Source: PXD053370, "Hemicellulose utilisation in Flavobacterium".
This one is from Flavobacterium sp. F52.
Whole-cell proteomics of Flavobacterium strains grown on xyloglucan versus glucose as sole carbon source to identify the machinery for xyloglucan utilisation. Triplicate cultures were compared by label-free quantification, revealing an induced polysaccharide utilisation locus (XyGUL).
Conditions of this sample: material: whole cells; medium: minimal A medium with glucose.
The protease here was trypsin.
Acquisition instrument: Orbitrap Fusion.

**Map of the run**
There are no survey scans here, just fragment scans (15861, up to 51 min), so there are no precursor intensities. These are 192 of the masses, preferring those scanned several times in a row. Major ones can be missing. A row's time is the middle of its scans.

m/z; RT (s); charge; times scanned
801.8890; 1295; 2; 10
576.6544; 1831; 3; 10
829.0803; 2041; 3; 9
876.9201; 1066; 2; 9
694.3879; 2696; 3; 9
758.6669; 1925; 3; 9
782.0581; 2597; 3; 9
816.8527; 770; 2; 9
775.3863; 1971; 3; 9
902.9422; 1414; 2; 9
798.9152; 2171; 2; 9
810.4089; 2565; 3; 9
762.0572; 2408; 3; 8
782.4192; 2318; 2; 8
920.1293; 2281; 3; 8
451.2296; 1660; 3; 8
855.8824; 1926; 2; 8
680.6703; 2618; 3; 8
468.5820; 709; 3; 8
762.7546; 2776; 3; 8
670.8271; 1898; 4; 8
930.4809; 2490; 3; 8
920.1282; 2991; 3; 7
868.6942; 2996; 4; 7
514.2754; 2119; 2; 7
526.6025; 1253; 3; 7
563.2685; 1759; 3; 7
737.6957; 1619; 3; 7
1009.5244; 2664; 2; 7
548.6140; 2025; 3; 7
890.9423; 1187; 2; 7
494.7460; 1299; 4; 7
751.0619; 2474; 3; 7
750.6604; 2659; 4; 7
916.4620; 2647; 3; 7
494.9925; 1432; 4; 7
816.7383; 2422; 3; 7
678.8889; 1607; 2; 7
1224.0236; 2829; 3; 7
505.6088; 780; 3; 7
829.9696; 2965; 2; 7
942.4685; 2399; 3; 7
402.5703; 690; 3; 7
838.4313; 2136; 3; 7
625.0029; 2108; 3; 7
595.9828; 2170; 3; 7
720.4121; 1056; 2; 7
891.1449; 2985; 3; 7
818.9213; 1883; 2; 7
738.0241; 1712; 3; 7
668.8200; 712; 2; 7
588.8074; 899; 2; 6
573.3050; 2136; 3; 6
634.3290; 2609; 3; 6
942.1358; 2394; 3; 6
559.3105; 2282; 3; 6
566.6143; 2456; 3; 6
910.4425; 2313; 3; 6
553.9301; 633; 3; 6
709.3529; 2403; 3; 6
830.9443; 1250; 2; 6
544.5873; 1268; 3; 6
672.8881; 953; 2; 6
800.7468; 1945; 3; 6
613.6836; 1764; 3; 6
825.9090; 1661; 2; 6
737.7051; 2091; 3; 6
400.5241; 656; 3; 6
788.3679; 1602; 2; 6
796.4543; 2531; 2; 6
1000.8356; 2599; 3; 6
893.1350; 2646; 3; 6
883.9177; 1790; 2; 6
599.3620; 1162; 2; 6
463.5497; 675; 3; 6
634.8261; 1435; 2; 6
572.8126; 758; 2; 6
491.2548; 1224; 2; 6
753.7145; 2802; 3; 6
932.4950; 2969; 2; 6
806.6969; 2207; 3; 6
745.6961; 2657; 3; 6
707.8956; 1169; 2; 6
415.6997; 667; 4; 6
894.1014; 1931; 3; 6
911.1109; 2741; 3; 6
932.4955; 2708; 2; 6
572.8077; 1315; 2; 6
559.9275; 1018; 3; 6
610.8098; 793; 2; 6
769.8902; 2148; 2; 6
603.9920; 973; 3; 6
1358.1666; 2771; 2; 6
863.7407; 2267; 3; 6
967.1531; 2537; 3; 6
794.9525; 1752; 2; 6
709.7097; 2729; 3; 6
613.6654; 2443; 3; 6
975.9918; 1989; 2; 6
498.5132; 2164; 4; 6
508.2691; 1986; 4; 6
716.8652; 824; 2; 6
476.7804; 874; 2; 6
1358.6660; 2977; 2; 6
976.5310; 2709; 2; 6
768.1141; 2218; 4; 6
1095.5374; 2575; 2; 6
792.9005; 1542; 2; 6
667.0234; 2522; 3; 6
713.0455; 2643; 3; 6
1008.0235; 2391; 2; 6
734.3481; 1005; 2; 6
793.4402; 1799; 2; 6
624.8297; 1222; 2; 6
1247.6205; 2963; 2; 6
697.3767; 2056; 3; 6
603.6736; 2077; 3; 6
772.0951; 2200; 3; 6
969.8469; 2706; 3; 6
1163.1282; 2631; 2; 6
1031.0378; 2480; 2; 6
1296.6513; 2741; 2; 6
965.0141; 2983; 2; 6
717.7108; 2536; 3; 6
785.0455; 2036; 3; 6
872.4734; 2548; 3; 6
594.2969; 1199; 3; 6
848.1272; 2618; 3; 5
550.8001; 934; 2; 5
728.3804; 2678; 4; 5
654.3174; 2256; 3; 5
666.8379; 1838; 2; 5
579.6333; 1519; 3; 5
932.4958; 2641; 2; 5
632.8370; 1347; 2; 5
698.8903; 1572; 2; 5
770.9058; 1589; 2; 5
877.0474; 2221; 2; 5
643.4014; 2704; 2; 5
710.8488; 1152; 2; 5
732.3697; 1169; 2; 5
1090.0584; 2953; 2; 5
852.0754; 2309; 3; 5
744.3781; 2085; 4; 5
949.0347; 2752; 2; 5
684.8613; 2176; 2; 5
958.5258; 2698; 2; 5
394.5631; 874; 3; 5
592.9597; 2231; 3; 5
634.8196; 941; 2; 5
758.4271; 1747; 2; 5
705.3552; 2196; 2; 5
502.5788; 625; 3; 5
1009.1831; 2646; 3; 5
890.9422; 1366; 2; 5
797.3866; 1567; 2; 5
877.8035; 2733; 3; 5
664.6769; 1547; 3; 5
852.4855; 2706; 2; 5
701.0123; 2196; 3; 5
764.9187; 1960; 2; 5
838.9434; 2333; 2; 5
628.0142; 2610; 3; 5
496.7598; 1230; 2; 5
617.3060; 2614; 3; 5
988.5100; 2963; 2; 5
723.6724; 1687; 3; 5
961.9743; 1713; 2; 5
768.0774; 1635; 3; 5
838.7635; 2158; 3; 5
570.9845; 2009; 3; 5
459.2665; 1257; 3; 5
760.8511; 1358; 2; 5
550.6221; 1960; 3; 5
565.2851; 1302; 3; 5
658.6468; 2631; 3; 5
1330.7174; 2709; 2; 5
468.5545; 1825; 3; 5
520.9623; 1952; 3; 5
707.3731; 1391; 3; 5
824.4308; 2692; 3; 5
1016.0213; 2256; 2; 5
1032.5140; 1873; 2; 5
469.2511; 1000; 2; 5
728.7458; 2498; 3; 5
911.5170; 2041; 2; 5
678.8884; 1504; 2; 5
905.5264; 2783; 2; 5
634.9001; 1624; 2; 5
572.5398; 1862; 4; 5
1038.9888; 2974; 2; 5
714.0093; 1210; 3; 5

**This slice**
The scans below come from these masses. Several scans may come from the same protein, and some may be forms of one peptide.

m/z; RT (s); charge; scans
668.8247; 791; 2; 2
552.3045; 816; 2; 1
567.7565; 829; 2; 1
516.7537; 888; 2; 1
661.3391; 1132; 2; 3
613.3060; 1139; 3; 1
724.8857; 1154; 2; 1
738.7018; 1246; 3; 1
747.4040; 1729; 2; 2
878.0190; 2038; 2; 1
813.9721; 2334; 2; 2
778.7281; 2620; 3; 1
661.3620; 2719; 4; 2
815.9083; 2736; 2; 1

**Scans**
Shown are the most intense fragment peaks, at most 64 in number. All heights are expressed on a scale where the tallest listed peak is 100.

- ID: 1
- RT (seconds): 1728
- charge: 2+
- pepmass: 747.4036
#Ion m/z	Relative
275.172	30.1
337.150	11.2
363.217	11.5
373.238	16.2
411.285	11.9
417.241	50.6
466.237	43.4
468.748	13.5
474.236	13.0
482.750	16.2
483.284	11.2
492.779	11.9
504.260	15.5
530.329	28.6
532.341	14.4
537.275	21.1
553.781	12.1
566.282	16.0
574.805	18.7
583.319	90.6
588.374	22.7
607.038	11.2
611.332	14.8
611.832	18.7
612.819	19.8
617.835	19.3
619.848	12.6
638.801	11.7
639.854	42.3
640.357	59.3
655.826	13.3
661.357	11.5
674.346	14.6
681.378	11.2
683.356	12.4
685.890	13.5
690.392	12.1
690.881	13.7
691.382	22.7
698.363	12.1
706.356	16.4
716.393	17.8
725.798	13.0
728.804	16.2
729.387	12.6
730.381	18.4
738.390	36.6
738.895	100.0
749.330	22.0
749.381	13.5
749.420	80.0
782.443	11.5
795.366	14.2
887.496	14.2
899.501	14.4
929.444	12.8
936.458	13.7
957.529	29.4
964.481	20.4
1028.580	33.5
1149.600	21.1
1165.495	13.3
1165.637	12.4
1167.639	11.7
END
Putative peptide: NTLHAANELLAAAGK (0.99)
From: Glutamate synthase domain-containing protein 2 (SAMN02927916_1504, A0ABY0LIP5, Flavobacterium anhuiense)
Peak labels:
- y3, 275.172
- y5, 417.241
- y6, 530.329
- y10, 957.529
- y11, 1028.580
- y12, 1165.637
- y12++, 583.319
- y13++, 639.854
- y14++, 690.392
- b4, 466.237
- b5, 537.275
- b9, 964.481
- b9++, 482.750
- b11++, 574.805
- b14++, 674.346
- y14-H2O++, 681.378
- b9-NH3++, 474.236
- p-H2O++, 738.390
- p-NH3++, 738.895
- y13++ iso1, 640.357

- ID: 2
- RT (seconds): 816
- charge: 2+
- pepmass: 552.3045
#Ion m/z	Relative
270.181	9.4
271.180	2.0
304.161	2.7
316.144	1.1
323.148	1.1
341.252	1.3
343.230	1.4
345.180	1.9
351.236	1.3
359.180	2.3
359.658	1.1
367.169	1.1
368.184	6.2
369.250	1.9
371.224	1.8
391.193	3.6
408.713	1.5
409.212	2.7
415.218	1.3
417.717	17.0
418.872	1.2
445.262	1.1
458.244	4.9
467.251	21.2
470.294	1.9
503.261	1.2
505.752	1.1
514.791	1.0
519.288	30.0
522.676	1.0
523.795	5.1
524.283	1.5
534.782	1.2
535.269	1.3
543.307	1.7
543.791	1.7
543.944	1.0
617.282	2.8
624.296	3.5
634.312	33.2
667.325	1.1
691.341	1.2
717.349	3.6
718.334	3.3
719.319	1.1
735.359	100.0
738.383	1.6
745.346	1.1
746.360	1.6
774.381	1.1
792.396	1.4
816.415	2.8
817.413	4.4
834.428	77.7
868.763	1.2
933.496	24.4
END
Putative peptide: GLVVTDKSER (0.99)
From: Glutamate synthase domain-containing protein 2 (SAMN02927916_1504, A0ABY0LIP5, Flavobacterium anhuiense)
Peak labels:
- y2, 304.161
- y3, 391.193
- y4, 519.288
- y5, 634.312
- y6, 735.359
- y6++, 368.184
- y7, 834.428
- y7++, 417.717
- y8, 933.496
- y8++, 467.251
- y9++, 523.795
- b3, 270.181
- b4, 369.250
- b5, 470.294
- y5-NH3, 617.282
- y6-H2O, 717.349
- y6-NH3, 718.334
- y6-H2O++, 359.180
- y7-H2O, 816.415
- y7-H2O++, 408.713
- y8-H2O++, 458.244
- y9-H2O++, 514.791
- b4-H2O, 351.236
- a4, 341.252
- p-NH3++, 543.791
- int. VVTD, 415.218

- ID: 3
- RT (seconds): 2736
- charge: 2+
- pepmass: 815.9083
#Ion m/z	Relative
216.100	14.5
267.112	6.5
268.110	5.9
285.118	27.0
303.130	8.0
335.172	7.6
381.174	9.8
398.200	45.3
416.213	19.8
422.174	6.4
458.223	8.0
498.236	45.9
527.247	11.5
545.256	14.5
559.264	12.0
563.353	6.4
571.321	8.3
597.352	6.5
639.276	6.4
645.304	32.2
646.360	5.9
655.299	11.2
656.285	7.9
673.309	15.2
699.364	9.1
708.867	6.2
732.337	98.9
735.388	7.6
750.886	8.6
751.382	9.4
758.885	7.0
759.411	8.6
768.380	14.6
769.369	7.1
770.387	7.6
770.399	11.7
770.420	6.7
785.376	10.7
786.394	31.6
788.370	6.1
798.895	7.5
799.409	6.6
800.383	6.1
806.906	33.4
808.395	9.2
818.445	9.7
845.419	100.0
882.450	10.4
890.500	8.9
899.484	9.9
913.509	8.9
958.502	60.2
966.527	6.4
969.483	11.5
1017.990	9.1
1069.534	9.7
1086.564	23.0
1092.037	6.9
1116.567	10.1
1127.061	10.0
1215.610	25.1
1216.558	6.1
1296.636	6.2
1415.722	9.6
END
Putative peptide: NTSIEQLLSFYMGK (0.99)
Peak labels:
- y3, 335.172
- y4, 498.236
- y5, 645.304
- y6, 732.337
- y7, 845.419
- y8, 958.502
- y9, 1086.564
- y10, 1215.610
- y12, 1415.722
- y13++, 758.885
- b2, 216.100
- b3, 303.130
- b4, 416.213
- b5, 545.256
- b6, 673.309
- b7, 786.394
- b8, 899.484
- b11, 1296.636
- y9-NH3, 1069.534
- y12-H2O++, 699.364
- b3-H2O, 285.118
- b4-H2O, 398.200
- b5-H2O, 527.247
- b6-H2O, 655.299
- b6-NH3, 656.285
- b7-H2O, 768.380
- b7-NH3, 769.369
- b8-NH3, 882.450
- b9-NH3, 969.483
- b10-NH3, 1116.567
- p-H2O++, 806.906
- int. SIEQ, 458.223

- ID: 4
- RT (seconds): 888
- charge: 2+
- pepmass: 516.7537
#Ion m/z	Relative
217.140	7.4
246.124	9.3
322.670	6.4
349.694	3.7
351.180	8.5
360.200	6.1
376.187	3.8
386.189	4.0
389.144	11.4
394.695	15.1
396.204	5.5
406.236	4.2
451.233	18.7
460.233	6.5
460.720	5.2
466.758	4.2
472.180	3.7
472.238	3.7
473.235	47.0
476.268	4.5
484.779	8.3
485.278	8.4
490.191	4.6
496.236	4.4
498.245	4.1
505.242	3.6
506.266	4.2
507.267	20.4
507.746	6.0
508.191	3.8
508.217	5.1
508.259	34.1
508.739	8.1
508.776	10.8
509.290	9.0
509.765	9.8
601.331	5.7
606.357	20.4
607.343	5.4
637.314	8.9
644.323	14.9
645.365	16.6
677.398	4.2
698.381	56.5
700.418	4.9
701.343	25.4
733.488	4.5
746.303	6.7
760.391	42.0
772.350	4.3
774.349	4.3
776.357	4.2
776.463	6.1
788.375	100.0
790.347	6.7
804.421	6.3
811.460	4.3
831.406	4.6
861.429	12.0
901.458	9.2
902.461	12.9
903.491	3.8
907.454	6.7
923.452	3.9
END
Putative peptide: MLSGHFQGR (0.70) or MISGHFQGR (0.30)
The I/L forms fit the peaks equally well.
From: Predicted O-methyltransferase YrrM (SAMN02927916_4471, A0ABY0M3P2, Flavobacterium anhuiense)
Peak labels for the leading candidate:
- y3, 360.200
- y4, 507.267
- y5, 644.323
- y5++, 322.670
- y6, 701.343
- y6++, 351.180
- y7, 788.375
- y7++, 394.695
- y8, 901.458
- y8++, 451.233
- a2, 217.140
- p-H2O++, 507.746
Probable co-eluting peptide: GYIPKPGGDK, 2+, precursor 516.28. Ions: y5 473.235, y6 601.331, y7 698.381, y8 811.460

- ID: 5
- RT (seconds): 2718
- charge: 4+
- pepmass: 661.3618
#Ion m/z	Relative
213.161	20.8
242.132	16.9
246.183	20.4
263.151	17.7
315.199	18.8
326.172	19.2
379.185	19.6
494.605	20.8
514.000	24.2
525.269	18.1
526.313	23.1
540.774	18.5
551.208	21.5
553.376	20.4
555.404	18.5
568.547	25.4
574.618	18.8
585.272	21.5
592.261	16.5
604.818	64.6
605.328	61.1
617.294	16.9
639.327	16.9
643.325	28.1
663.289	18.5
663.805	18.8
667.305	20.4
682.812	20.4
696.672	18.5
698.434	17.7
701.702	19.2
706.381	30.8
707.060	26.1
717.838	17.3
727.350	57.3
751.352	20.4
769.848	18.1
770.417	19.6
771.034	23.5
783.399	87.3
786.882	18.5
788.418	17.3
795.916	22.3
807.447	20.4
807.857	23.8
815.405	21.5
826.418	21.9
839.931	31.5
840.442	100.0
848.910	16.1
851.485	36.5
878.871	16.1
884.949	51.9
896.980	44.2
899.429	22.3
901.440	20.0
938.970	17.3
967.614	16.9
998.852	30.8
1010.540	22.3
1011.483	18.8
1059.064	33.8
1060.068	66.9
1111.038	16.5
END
Putative peptide: VLALEPEVILLDEPFSQIDAFRK (0.90)
From: ABC transporter-like protein (fbpC2, A0A1G5JDT3, Flavobacterium anhuiense)
Peak labels:
- y10++, 604.818
- y13++, 783.399
- y14++, 839.931
- y17++, 1010.540
- y18++, 1059.064
- y18+++, 706.381
- b2, 213.161
- b5, 526.313
- b8, 851.485
- int. PEV, 326.172

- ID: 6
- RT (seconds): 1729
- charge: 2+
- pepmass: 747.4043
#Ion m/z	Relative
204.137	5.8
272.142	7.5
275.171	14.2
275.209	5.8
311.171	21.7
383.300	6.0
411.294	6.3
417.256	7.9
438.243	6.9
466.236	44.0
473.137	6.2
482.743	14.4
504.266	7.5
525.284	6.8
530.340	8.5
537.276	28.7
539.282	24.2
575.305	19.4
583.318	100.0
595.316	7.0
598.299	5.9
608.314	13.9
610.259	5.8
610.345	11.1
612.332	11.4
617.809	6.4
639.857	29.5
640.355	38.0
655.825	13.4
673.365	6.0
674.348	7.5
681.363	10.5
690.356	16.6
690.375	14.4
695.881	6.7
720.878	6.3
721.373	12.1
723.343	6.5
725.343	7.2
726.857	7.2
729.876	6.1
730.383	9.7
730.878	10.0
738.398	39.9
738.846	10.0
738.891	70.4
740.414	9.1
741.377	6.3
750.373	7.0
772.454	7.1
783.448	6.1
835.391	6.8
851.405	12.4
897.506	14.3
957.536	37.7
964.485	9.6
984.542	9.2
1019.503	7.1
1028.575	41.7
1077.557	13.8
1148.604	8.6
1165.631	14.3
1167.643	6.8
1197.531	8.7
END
The same precursor as scan 1 and at about the same time. Recurring here: scan 1's b14++, y3, y10, y11, y12, y12++, y13++ and y14++.
Putative peptide: NTLHAANELLAAAGK (0.99)
From: Glutamate synthase domain-containing protein 2 (SAMN02927916_1504, A0ABY0LIP5, Flavobacterium anhuiense)
Peak labels:
- y2, 204.137
- y3, 275.171
- y8, 772.454
- y10, 957.536
- y11, 1028.575
- y12, 1165.631
- y12++, 583.318
- y13++, 639.857
- y14++, 690.375
- b4, 466.236
- b5, 537.276
- b6, 608.314
- b8, 851.405
- b9, 964.485
- b9++, 482.743
- b10, 1077.557
- b10++, 539.282
- b11, 1148.604
- b14++, 674.348
- b3-H2O, 311.171
- a4, 438.243
- p-H2O++, 738.398
- p-NH3++, 738.891
- y13++ iso1, 640.355

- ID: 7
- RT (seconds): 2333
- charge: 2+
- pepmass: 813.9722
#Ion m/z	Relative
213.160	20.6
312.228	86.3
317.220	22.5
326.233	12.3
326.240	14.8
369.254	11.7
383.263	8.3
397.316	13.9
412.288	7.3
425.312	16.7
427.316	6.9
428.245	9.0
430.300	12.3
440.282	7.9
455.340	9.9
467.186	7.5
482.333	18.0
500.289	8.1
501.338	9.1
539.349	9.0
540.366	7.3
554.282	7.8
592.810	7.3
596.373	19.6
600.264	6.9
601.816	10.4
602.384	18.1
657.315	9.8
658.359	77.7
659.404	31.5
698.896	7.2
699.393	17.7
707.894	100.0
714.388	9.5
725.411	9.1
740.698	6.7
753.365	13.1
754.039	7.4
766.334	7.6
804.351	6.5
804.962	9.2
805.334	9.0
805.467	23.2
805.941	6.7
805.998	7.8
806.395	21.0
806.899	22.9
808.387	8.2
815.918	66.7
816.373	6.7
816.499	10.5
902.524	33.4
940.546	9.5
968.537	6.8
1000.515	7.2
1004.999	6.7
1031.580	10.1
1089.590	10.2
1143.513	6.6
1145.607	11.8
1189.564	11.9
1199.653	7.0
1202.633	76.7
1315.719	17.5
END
Putative peptide: LVVLGGGESGVGTAILGK (0.99)
From: UDP-N-acetylmuramoylalanine--D-glutamate ligase (murD, A0A444W1F9, Flavobacterium anhuiense)
Peak labels:
- y3, 317.220
- y4, 430.300
- y5, 501.338
- y6, 602.384
- y7, 659.404
- y10, 902.524
- y11, 1031.580
- y13, 1145.607
- y14, 1202.633
- y14++, 601.816
- y15, 1315.719
- y15++, 658.359
- y16++, 707.894
- b2, 213.160
- b3, 312.228
- b4, 425.312
- b5, 482.333
- b6, 539.349
- b7, 596.373
- b8, 725.411
- b11, 968.537
- y4-H2O, 412.288
- y14-H2O++, 592.810
- y16-H2O++, 698.896
- y16-NH3++, 699.393
- a4, 397.316
- a11, 940.546
- p-H2O++, 804.962
- p-NH3++, 805.467

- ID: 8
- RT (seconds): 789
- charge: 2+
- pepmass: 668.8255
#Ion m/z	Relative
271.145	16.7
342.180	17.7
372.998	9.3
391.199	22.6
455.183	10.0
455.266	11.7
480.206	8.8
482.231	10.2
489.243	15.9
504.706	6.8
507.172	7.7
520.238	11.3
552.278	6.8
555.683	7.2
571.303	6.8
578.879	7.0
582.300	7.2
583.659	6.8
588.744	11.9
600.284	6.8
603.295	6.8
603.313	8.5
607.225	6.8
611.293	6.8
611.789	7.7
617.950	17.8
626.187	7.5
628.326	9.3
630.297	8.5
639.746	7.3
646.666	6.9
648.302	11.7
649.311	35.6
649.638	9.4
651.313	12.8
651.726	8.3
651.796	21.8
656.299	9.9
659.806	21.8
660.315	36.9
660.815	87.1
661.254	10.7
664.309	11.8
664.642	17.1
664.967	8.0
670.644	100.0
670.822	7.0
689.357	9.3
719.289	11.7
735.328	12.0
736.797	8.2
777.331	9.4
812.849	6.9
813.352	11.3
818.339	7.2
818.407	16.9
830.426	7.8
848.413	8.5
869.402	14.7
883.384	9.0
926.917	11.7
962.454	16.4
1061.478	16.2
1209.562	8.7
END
Putative peptide: KFDEGASINNNK (0.99)
From: UDP-N-acetylmuramoylalanine--D-glutamate ligase (murD, A0A444W1F9, Flavobacterium anhuiense)
Peak labels:
- y4, 489.243
- y6, 689.357
- y10, 1061.478
- b3, 391.199
- b4, 520.238
- b6, 648.302
- b7, 735.328
- b8, 848.413
- b9, 962.454
- b6-H2O, 630.297
- p-NH3++, 660.315

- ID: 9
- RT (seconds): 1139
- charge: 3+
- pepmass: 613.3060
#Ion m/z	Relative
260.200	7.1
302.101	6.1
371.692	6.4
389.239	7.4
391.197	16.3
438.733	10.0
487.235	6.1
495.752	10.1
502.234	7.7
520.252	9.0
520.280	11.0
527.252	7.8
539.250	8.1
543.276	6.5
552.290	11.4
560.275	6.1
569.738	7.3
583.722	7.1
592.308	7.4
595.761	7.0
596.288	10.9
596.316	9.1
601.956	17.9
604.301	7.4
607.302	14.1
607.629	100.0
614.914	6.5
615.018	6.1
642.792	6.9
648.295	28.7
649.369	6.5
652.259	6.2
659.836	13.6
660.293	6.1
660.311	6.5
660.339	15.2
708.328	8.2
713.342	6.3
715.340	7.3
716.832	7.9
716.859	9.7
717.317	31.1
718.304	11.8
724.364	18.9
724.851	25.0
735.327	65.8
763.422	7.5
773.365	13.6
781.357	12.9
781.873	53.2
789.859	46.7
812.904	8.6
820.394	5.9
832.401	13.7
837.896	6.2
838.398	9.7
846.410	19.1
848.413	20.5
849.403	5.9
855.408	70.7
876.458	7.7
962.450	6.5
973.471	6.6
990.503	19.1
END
Compared with scan 8, this peptide measures about 501.26 Da heavier. Recurring here: scan 8's b3, b6, b7, b8 and b9. Shifted by that mass: scan 8's y4 to 990.503 (y8 here).
Putative peptide: KFDEGASINNNKMEIK (0.99)
From: UDP-N-acetylmuramoylalanine--D-glutamate ligase (murD, A0A444W1F9, Flavobacterium anhuiense)
Peak labels:
- y2, 260.200
- y3, 389.239
- y4, 520.280
- y7, 876.458
- y7++, 438.733
- y8, 990.503
- y8++, 495.752
- y9++, 552.290
- y13++, 724.364
- y14++, 781.873
- y15++, 855.408
- b3, 391.197
- b6, 648.295
- b7, 735.327
- b8, 848.413
- b9, 962.450
- b14++, 789.859
- b15++, 846.410
- y8-NH3, 973.471
- y8-NH3++, 487.235
- y14-NH3++, 773.365
- b4-H2O, 502.234
- b7-H2O, 717.317
- b7-NH3, 718.304
- b13-NH3++, 716.832
- b14-NH3++, 781.357
- b15-NH3++, 837.896
- p-H2O+++, 607.302
- p-NH3+++, 607.629
- b15-NH3++ iso1, 838.398

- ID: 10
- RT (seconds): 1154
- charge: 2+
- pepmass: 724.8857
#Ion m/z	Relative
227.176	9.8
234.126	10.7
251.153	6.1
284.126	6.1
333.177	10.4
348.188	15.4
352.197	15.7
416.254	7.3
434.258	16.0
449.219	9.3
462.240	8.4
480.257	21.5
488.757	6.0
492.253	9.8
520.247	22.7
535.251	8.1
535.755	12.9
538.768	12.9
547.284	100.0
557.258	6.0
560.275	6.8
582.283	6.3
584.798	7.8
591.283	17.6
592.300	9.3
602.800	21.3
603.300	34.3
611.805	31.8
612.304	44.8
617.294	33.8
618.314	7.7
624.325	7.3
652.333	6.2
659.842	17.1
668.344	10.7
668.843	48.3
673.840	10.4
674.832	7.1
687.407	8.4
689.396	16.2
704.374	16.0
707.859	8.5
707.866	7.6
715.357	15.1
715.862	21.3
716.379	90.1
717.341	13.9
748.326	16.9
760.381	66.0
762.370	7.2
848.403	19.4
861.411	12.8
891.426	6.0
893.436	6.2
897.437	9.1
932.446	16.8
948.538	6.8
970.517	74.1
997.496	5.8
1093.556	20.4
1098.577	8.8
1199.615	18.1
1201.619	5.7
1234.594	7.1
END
Putative peptide: ILEPVHPNDVSTK (0.99)
From: Predicted O-methyltransferase YrrM (SAMN02927916_4471, A0ABY0M3P2, Flavobacterium anhuiense)
Peak labels:
- y4, 434.258
- y7, 760.381
- y8, 897.437
- y8++, 449.219
- y10, 1093.556
- y10++, 547.284
- y11++, 611.805
- y12++, 668.344
- b2, 227.176
- b6, 689.396
- b11, 1201.619
- y4-H2O, 416.254
- y10-NH3++, 538.768
- y11-H2O++, 602.800
- y11-NH3++, 603.300
- y12-NH3++, 659.842
- b9-H2O, 997.496
- b11-H2O++, 592.300
- p-NH3++, 716.379
- y11++ iso1, 612.304
Probable co-eluting peptide: LHTQPGEQLIADK, 2+, precursor 725.39. Ions: y3 333.177, b3 352.197, b4 480.257, b8 891.426, y9 970.517, y10 1098.577, y11 1199.615

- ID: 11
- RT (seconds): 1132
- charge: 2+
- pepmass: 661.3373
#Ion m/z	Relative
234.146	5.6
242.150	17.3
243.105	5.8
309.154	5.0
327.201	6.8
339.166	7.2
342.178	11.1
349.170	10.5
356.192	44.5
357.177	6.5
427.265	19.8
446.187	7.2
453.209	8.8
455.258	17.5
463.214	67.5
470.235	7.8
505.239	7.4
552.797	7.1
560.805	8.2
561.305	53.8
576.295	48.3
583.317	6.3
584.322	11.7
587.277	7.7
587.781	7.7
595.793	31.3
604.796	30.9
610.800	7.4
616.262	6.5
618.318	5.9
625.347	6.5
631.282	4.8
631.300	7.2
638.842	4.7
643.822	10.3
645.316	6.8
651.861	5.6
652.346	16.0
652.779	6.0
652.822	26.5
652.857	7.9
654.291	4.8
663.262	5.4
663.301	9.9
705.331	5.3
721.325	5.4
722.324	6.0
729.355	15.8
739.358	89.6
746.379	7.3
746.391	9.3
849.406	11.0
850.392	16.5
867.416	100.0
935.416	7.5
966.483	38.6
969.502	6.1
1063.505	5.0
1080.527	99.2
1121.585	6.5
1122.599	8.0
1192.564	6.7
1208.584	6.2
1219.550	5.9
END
Putative peptide: IQNVQYINDSK (0.99)
From: UDP-N-acetylmuramoylalanine--D-glutamate ligase (murD, A0A444W1F9, Flavobacterium anhuiense)
Peak labels:
- y2, 234.146
- y3, 349.170
- y4, 463.214
- y5, 576.295
- y6, 739.358
- y7, 867.416
- y8, 966.483
- y9, 1080.527
- y10, 1208.584
- y10++, 604.796
- b2, 242.150
- b3, 356.192
- b4, 455.258
- b5, 583.317
- b6, 746.379
- y4-NH3, 446.187
- y7-H2O, 849.406
- y7-NH3, 850.392
- y9-NH3, 1063.505
- y10-H2O++, 595.793
- b3-NH3, 339.166
- b6-NH3, 729.355
- a4, 427.265
- p-NH3++, 652.822
- int. QN, 243.105
- int. QNV, 342.178
- int. QNVQ, 470.235
- int. NVQY, 505.239

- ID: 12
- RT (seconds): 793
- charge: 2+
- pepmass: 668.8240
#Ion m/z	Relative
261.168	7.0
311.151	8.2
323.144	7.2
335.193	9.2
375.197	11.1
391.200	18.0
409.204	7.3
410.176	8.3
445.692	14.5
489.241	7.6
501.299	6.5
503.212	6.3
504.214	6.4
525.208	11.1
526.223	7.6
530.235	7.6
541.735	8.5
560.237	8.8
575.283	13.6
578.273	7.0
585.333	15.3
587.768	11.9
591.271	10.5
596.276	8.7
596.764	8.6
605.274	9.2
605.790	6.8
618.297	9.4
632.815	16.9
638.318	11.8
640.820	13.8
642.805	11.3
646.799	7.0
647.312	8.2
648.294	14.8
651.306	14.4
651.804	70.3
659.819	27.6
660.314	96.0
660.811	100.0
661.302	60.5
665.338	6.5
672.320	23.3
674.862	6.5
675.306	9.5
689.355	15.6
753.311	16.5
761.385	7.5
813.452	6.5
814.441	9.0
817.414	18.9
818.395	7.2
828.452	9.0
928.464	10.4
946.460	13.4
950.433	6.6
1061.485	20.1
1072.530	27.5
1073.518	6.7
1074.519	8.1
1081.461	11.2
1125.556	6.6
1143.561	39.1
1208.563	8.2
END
The same precursor as scan 8 and at about the same time. The peaks in common include that scan's b3, b6, y4, y6 and y10.
Putative peptide: KFDEGASINNNK (0.99)
From: UDP-N-acetylmuramoylalanine--D-glutamate ligase (murD, A0A444W1F9, Flavobacterium anhuiense)
Peak labels:
- y3, 375.197
- y4, 489.241
- y6, 689.355
- y8, 817.414
- y8++, 409.204
- y9, 946.460
- y10, 1061.485
- y11, 1208.563
- b3, 391.200
- b6, 648.294
- y6-NH3, 672.320
- y9-H2O, 928.464
- y11-NH3++, 596.276
- b4-NH3, 503.212
- b5-NH3, 560.237
- b10-NH3++, 530.235
- p-H2O++, 659.819
- p-NH3++, 660.314
- p-NH3++ iso1, 660.811

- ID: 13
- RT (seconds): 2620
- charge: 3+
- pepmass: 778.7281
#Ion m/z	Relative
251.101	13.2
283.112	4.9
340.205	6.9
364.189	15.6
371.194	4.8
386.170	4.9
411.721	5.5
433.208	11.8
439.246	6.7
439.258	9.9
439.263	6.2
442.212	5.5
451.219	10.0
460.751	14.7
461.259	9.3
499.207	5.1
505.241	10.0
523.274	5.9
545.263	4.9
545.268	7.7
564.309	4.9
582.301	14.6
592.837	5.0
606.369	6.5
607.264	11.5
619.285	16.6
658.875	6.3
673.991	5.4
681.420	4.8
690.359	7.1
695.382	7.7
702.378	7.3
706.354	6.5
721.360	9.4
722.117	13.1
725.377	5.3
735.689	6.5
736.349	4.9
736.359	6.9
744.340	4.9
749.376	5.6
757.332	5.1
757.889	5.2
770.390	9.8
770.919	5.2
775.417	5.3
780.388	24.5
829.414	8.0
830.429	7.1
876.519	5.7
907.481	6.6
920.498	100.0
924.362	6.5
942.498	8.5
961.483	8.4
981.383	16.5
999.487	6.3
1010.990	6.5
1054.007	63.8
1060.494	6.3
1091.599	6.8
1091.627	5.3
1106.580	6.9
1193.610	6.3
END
Putative peptide: IISGYSILHAIALGADMC[Carbamidomethyl]NSAR picked at isotope +1 (0.60)
From: Glutamate synthase domain-containing protein 2 (SAMN02927916_1504, A0ABY0LIP5, Flavobacterium anhuiense), if the peptide is right
Peak labels:
- y5, 607.264
- y8, 924.362
- y9, 981.383
- y19+++, 673.991
- y20++, 1054.007

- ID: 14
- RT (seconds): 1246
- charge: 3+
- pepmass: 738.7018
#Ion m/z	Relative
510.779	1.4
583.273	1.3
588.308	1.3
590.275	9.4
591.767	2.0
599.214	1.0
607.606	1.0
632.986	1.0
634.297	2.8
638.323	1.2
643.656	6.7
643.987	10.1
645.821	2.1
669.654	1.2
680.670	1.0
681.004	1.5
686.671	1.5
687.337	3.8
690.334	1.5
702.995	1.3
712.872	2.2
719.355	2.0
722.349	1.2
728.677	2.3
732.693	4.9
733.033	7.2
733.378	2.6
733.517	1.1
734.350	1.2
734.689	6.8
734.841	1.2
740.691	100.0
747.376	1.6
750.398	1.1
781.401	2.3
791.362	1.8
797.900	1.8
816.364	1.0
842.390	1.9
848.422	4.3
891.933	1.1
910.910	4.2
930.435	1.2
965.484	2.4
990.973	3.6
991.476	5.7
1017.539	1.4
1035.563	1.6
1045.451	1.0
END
Putative peptide: GVVPHTMILSPPGHHAFSDSK (0.65)
From: Glutamate synthase domain-containing protein 2 (SAMN02927916_1504, A0ABY0LIP5, Flavobacterium anhuiense), if the peptide is right
Peak labels:
- y5, 583.273
- y7, 791.362
- y11++, 590.275
- y13++, 690.334
- y19+++, 686.671
- b7, 722.349
- b10, 1035.563
- b19++, 990.973
- b10-H2O, 1017.539
- p-H2O+++, 732.693
- p-NH3+++, 733.033
- b19++ iso1, 991.476

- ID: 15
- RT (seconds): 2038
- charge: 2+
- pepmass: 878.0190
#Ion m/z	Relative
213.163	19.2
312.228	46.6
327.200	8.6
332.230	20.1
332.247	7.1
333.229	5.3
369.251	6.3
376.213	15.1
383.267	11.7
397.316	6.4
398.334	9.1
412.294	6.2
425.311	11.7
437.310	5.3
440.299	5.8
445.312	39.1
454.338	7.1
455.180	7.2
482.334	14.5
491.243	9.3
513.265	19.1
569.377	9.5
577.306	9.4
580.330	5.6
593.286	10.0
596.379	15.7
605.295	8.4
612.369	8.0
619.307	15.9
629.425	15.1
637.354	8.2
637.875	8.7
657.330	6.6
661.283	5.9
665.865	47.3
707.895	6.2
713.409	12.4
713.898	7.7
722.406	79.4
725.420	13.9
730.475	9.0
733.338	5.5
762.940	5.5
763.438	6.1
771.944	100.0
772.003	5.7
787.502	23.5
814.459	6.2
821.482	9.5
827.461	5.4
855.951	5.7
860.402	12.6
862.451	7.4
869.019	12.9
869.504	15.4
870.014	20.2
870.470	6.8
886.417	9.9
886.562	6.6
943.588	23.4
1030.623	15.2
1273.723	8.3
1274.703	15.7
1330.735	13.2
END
Against scan 7, the neutral mass is about 128.09 Da heavier. The peaks in common include that scan's b2, b3, b4, b5, b7 and b8. Shifted by that mass: scan 7's y3 to 445.312 (y4 here), y5 to 629.425 (y6 here), y6 to 730.475 (y7 here), y7 to 787.502 (y8 here), y10 to 1030.623 (y11 here).
Putative peptide: LVVLGGGESGVGTAILGKK (0.99)
From: UDP-N-acetylmuramoylalanine--D-glutamate ligase (murD, A0A444W1F9, Flavobacterium anhuiense)
Peak labels:
- y3, 332.230
- y4, 445.312
- y6, 629.425
- y7, 730.475
- y8, 787.502
- y9, 886.562
- y10, 943.588
- y11, 1030.623
- y12++, 580.330
- y14, 1273.723
- y14++, 637.354
- y15, 1330.735
- y15++, 665.865
- y16++, 722.406
- y17++, 771.944
- y18++, 821.482
- b2, 213.163
- b3, 312.228
- b4, 425.311
- b5, 482.334
- b7, 596.379
- b8, 725.420
- y16-H2O++, 713.409
- y16-NH3++, 713.898
- y17-H2O++, 762.940
- y17-NH3++, 763.438
- a4, 397.316
- a5, 454.338
- p-H2O++, 869.019
- p-NH3++, 869.504
- int. VLGG, 327.200
- int. VVLG, 369.251
- int. ILGK, 412.294

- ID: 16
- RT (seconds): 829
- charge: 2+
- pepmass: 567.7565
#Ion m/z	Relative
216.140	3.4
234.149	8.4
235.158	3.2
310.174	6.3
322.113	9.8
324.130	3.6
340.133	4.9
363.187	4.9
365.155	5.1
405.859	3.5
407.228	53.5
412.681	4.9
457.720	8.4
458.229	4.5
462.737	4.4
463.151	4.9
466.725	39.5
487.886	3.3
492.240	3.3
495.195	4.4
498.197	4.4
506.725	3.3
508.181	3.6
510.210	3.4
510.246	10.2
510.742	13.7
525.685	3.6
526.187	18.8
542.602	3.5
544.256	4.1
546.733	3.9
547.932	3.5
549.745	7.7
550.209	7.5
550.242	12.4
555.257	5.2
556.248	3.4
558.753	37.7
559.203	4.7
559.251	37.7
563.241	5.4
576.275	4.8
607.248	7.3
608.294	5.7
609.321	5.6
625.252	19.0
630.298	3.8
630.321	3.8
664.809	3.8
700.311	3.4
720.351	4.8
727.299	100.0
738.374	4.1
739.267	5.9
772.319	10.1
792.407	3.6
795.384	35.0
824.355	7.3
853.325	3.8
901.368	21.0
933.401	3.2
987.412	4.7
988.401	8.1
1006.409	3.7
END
Putative peptide: DSHGEVFESK (0.99)
Peak labels:
- y2, 234.149
- y3, 363.187
- y4, 510.246
- y5, 609.321
- y6, 738.374
- y7, 795.384
- y8++, 466.725
- b5, 526.187
- b6, 625.252
- b7, 772.319
- b8, 901.368
- b9, 988.401
- y4-H2O, 492.240
- y6-H2O, 720.351
- y8-H2O++, 457.720
- b3-H2O, 322.113
- b5-H2O, 508.181
- b6-H2O, 607.248
- p-H2O++, 558.753
- p-NH3++, 559.251
- int. HGE, 324.130

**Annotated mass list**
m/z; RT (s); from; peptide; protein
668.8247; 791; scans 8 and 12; KFDEGASINNNK; murD
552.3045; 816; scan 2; GLVVTDKSER; Glutamate synthase domain-containing protein 2 (A0ABY0LIP5)
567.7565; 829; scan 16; DSHGEVFESK; -
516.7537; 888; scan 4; MLSGHFQGR (I or L uncertain); Predicted O-methyltransferase YrrM (A0ABY0M3P2)
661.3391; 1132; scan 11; IQNVQYINDSK; murD
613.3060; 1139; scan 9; KFDEGASINNNKMEIK; murD
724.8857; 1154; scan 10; ILEPVHPNDVSTK; Predicted O-methyltransferase YrrM (A0ABY0M3P2)
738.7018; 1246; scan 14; GVVPHTMILSPPGHHAFSDSK (uncertain); Glutamate synthase domain-containing protein 2 (A0ABY0LIP5), if the peptide is right
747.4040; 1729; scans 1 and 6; NTLHAANELLAAAGK; Glutamate synthase domain-containing protein 2 (A0ABY0LIP5)
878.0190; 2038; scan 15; LVVLGGGESGVGTAILGKK; murD
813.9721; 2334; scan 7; LVVLGGGESGVGTAILGK; murD
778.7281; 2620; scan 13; IISGYSILHAIALGADMC[Carbamidomethyl]NSAR picked at isotope +1 (uncertain); Glutamate synthase domain-containing protein 2 (A0ABY0LIP5), if the peptide is right
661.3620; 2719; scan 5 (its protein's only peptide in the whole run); VLALEPEVILLDEPFSQIDAFRK; fbpC2 (rests on one peptide)
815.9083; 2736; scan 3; NTSIEQLLSFYMGK; -

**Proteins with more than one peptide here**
- Scans 1, 2 and 6: 2 peptides of Glutamate synthase domain-containing protein 2 (SAMN02927916_1504, A0ABY0LIP5, Flavobacterium anhuiense). These scans cover residues 438-447 and 454-468 of its 504 residues. Scans 13 and 14 may belong here too.
- Scans 4 and 10: 2 peptides of Predicted O-methyltransferase YrrM (SAMN02927916_4471, A0ABY0M3P2, Flavobacterium anhuiense). These scans cover residues 63-71 and 193-205 of its 237 residues.
- Scans 7, 8, 9, 11, 12 and 15: 5 peptides of UDP-N-acetylmuramoylalanine--D-glutamate ligase (murD, A0A444W1F9, Flavobacterium anhuiense). These scans cover residues 3-21, 239-254 and 315-325 of its 443 residues.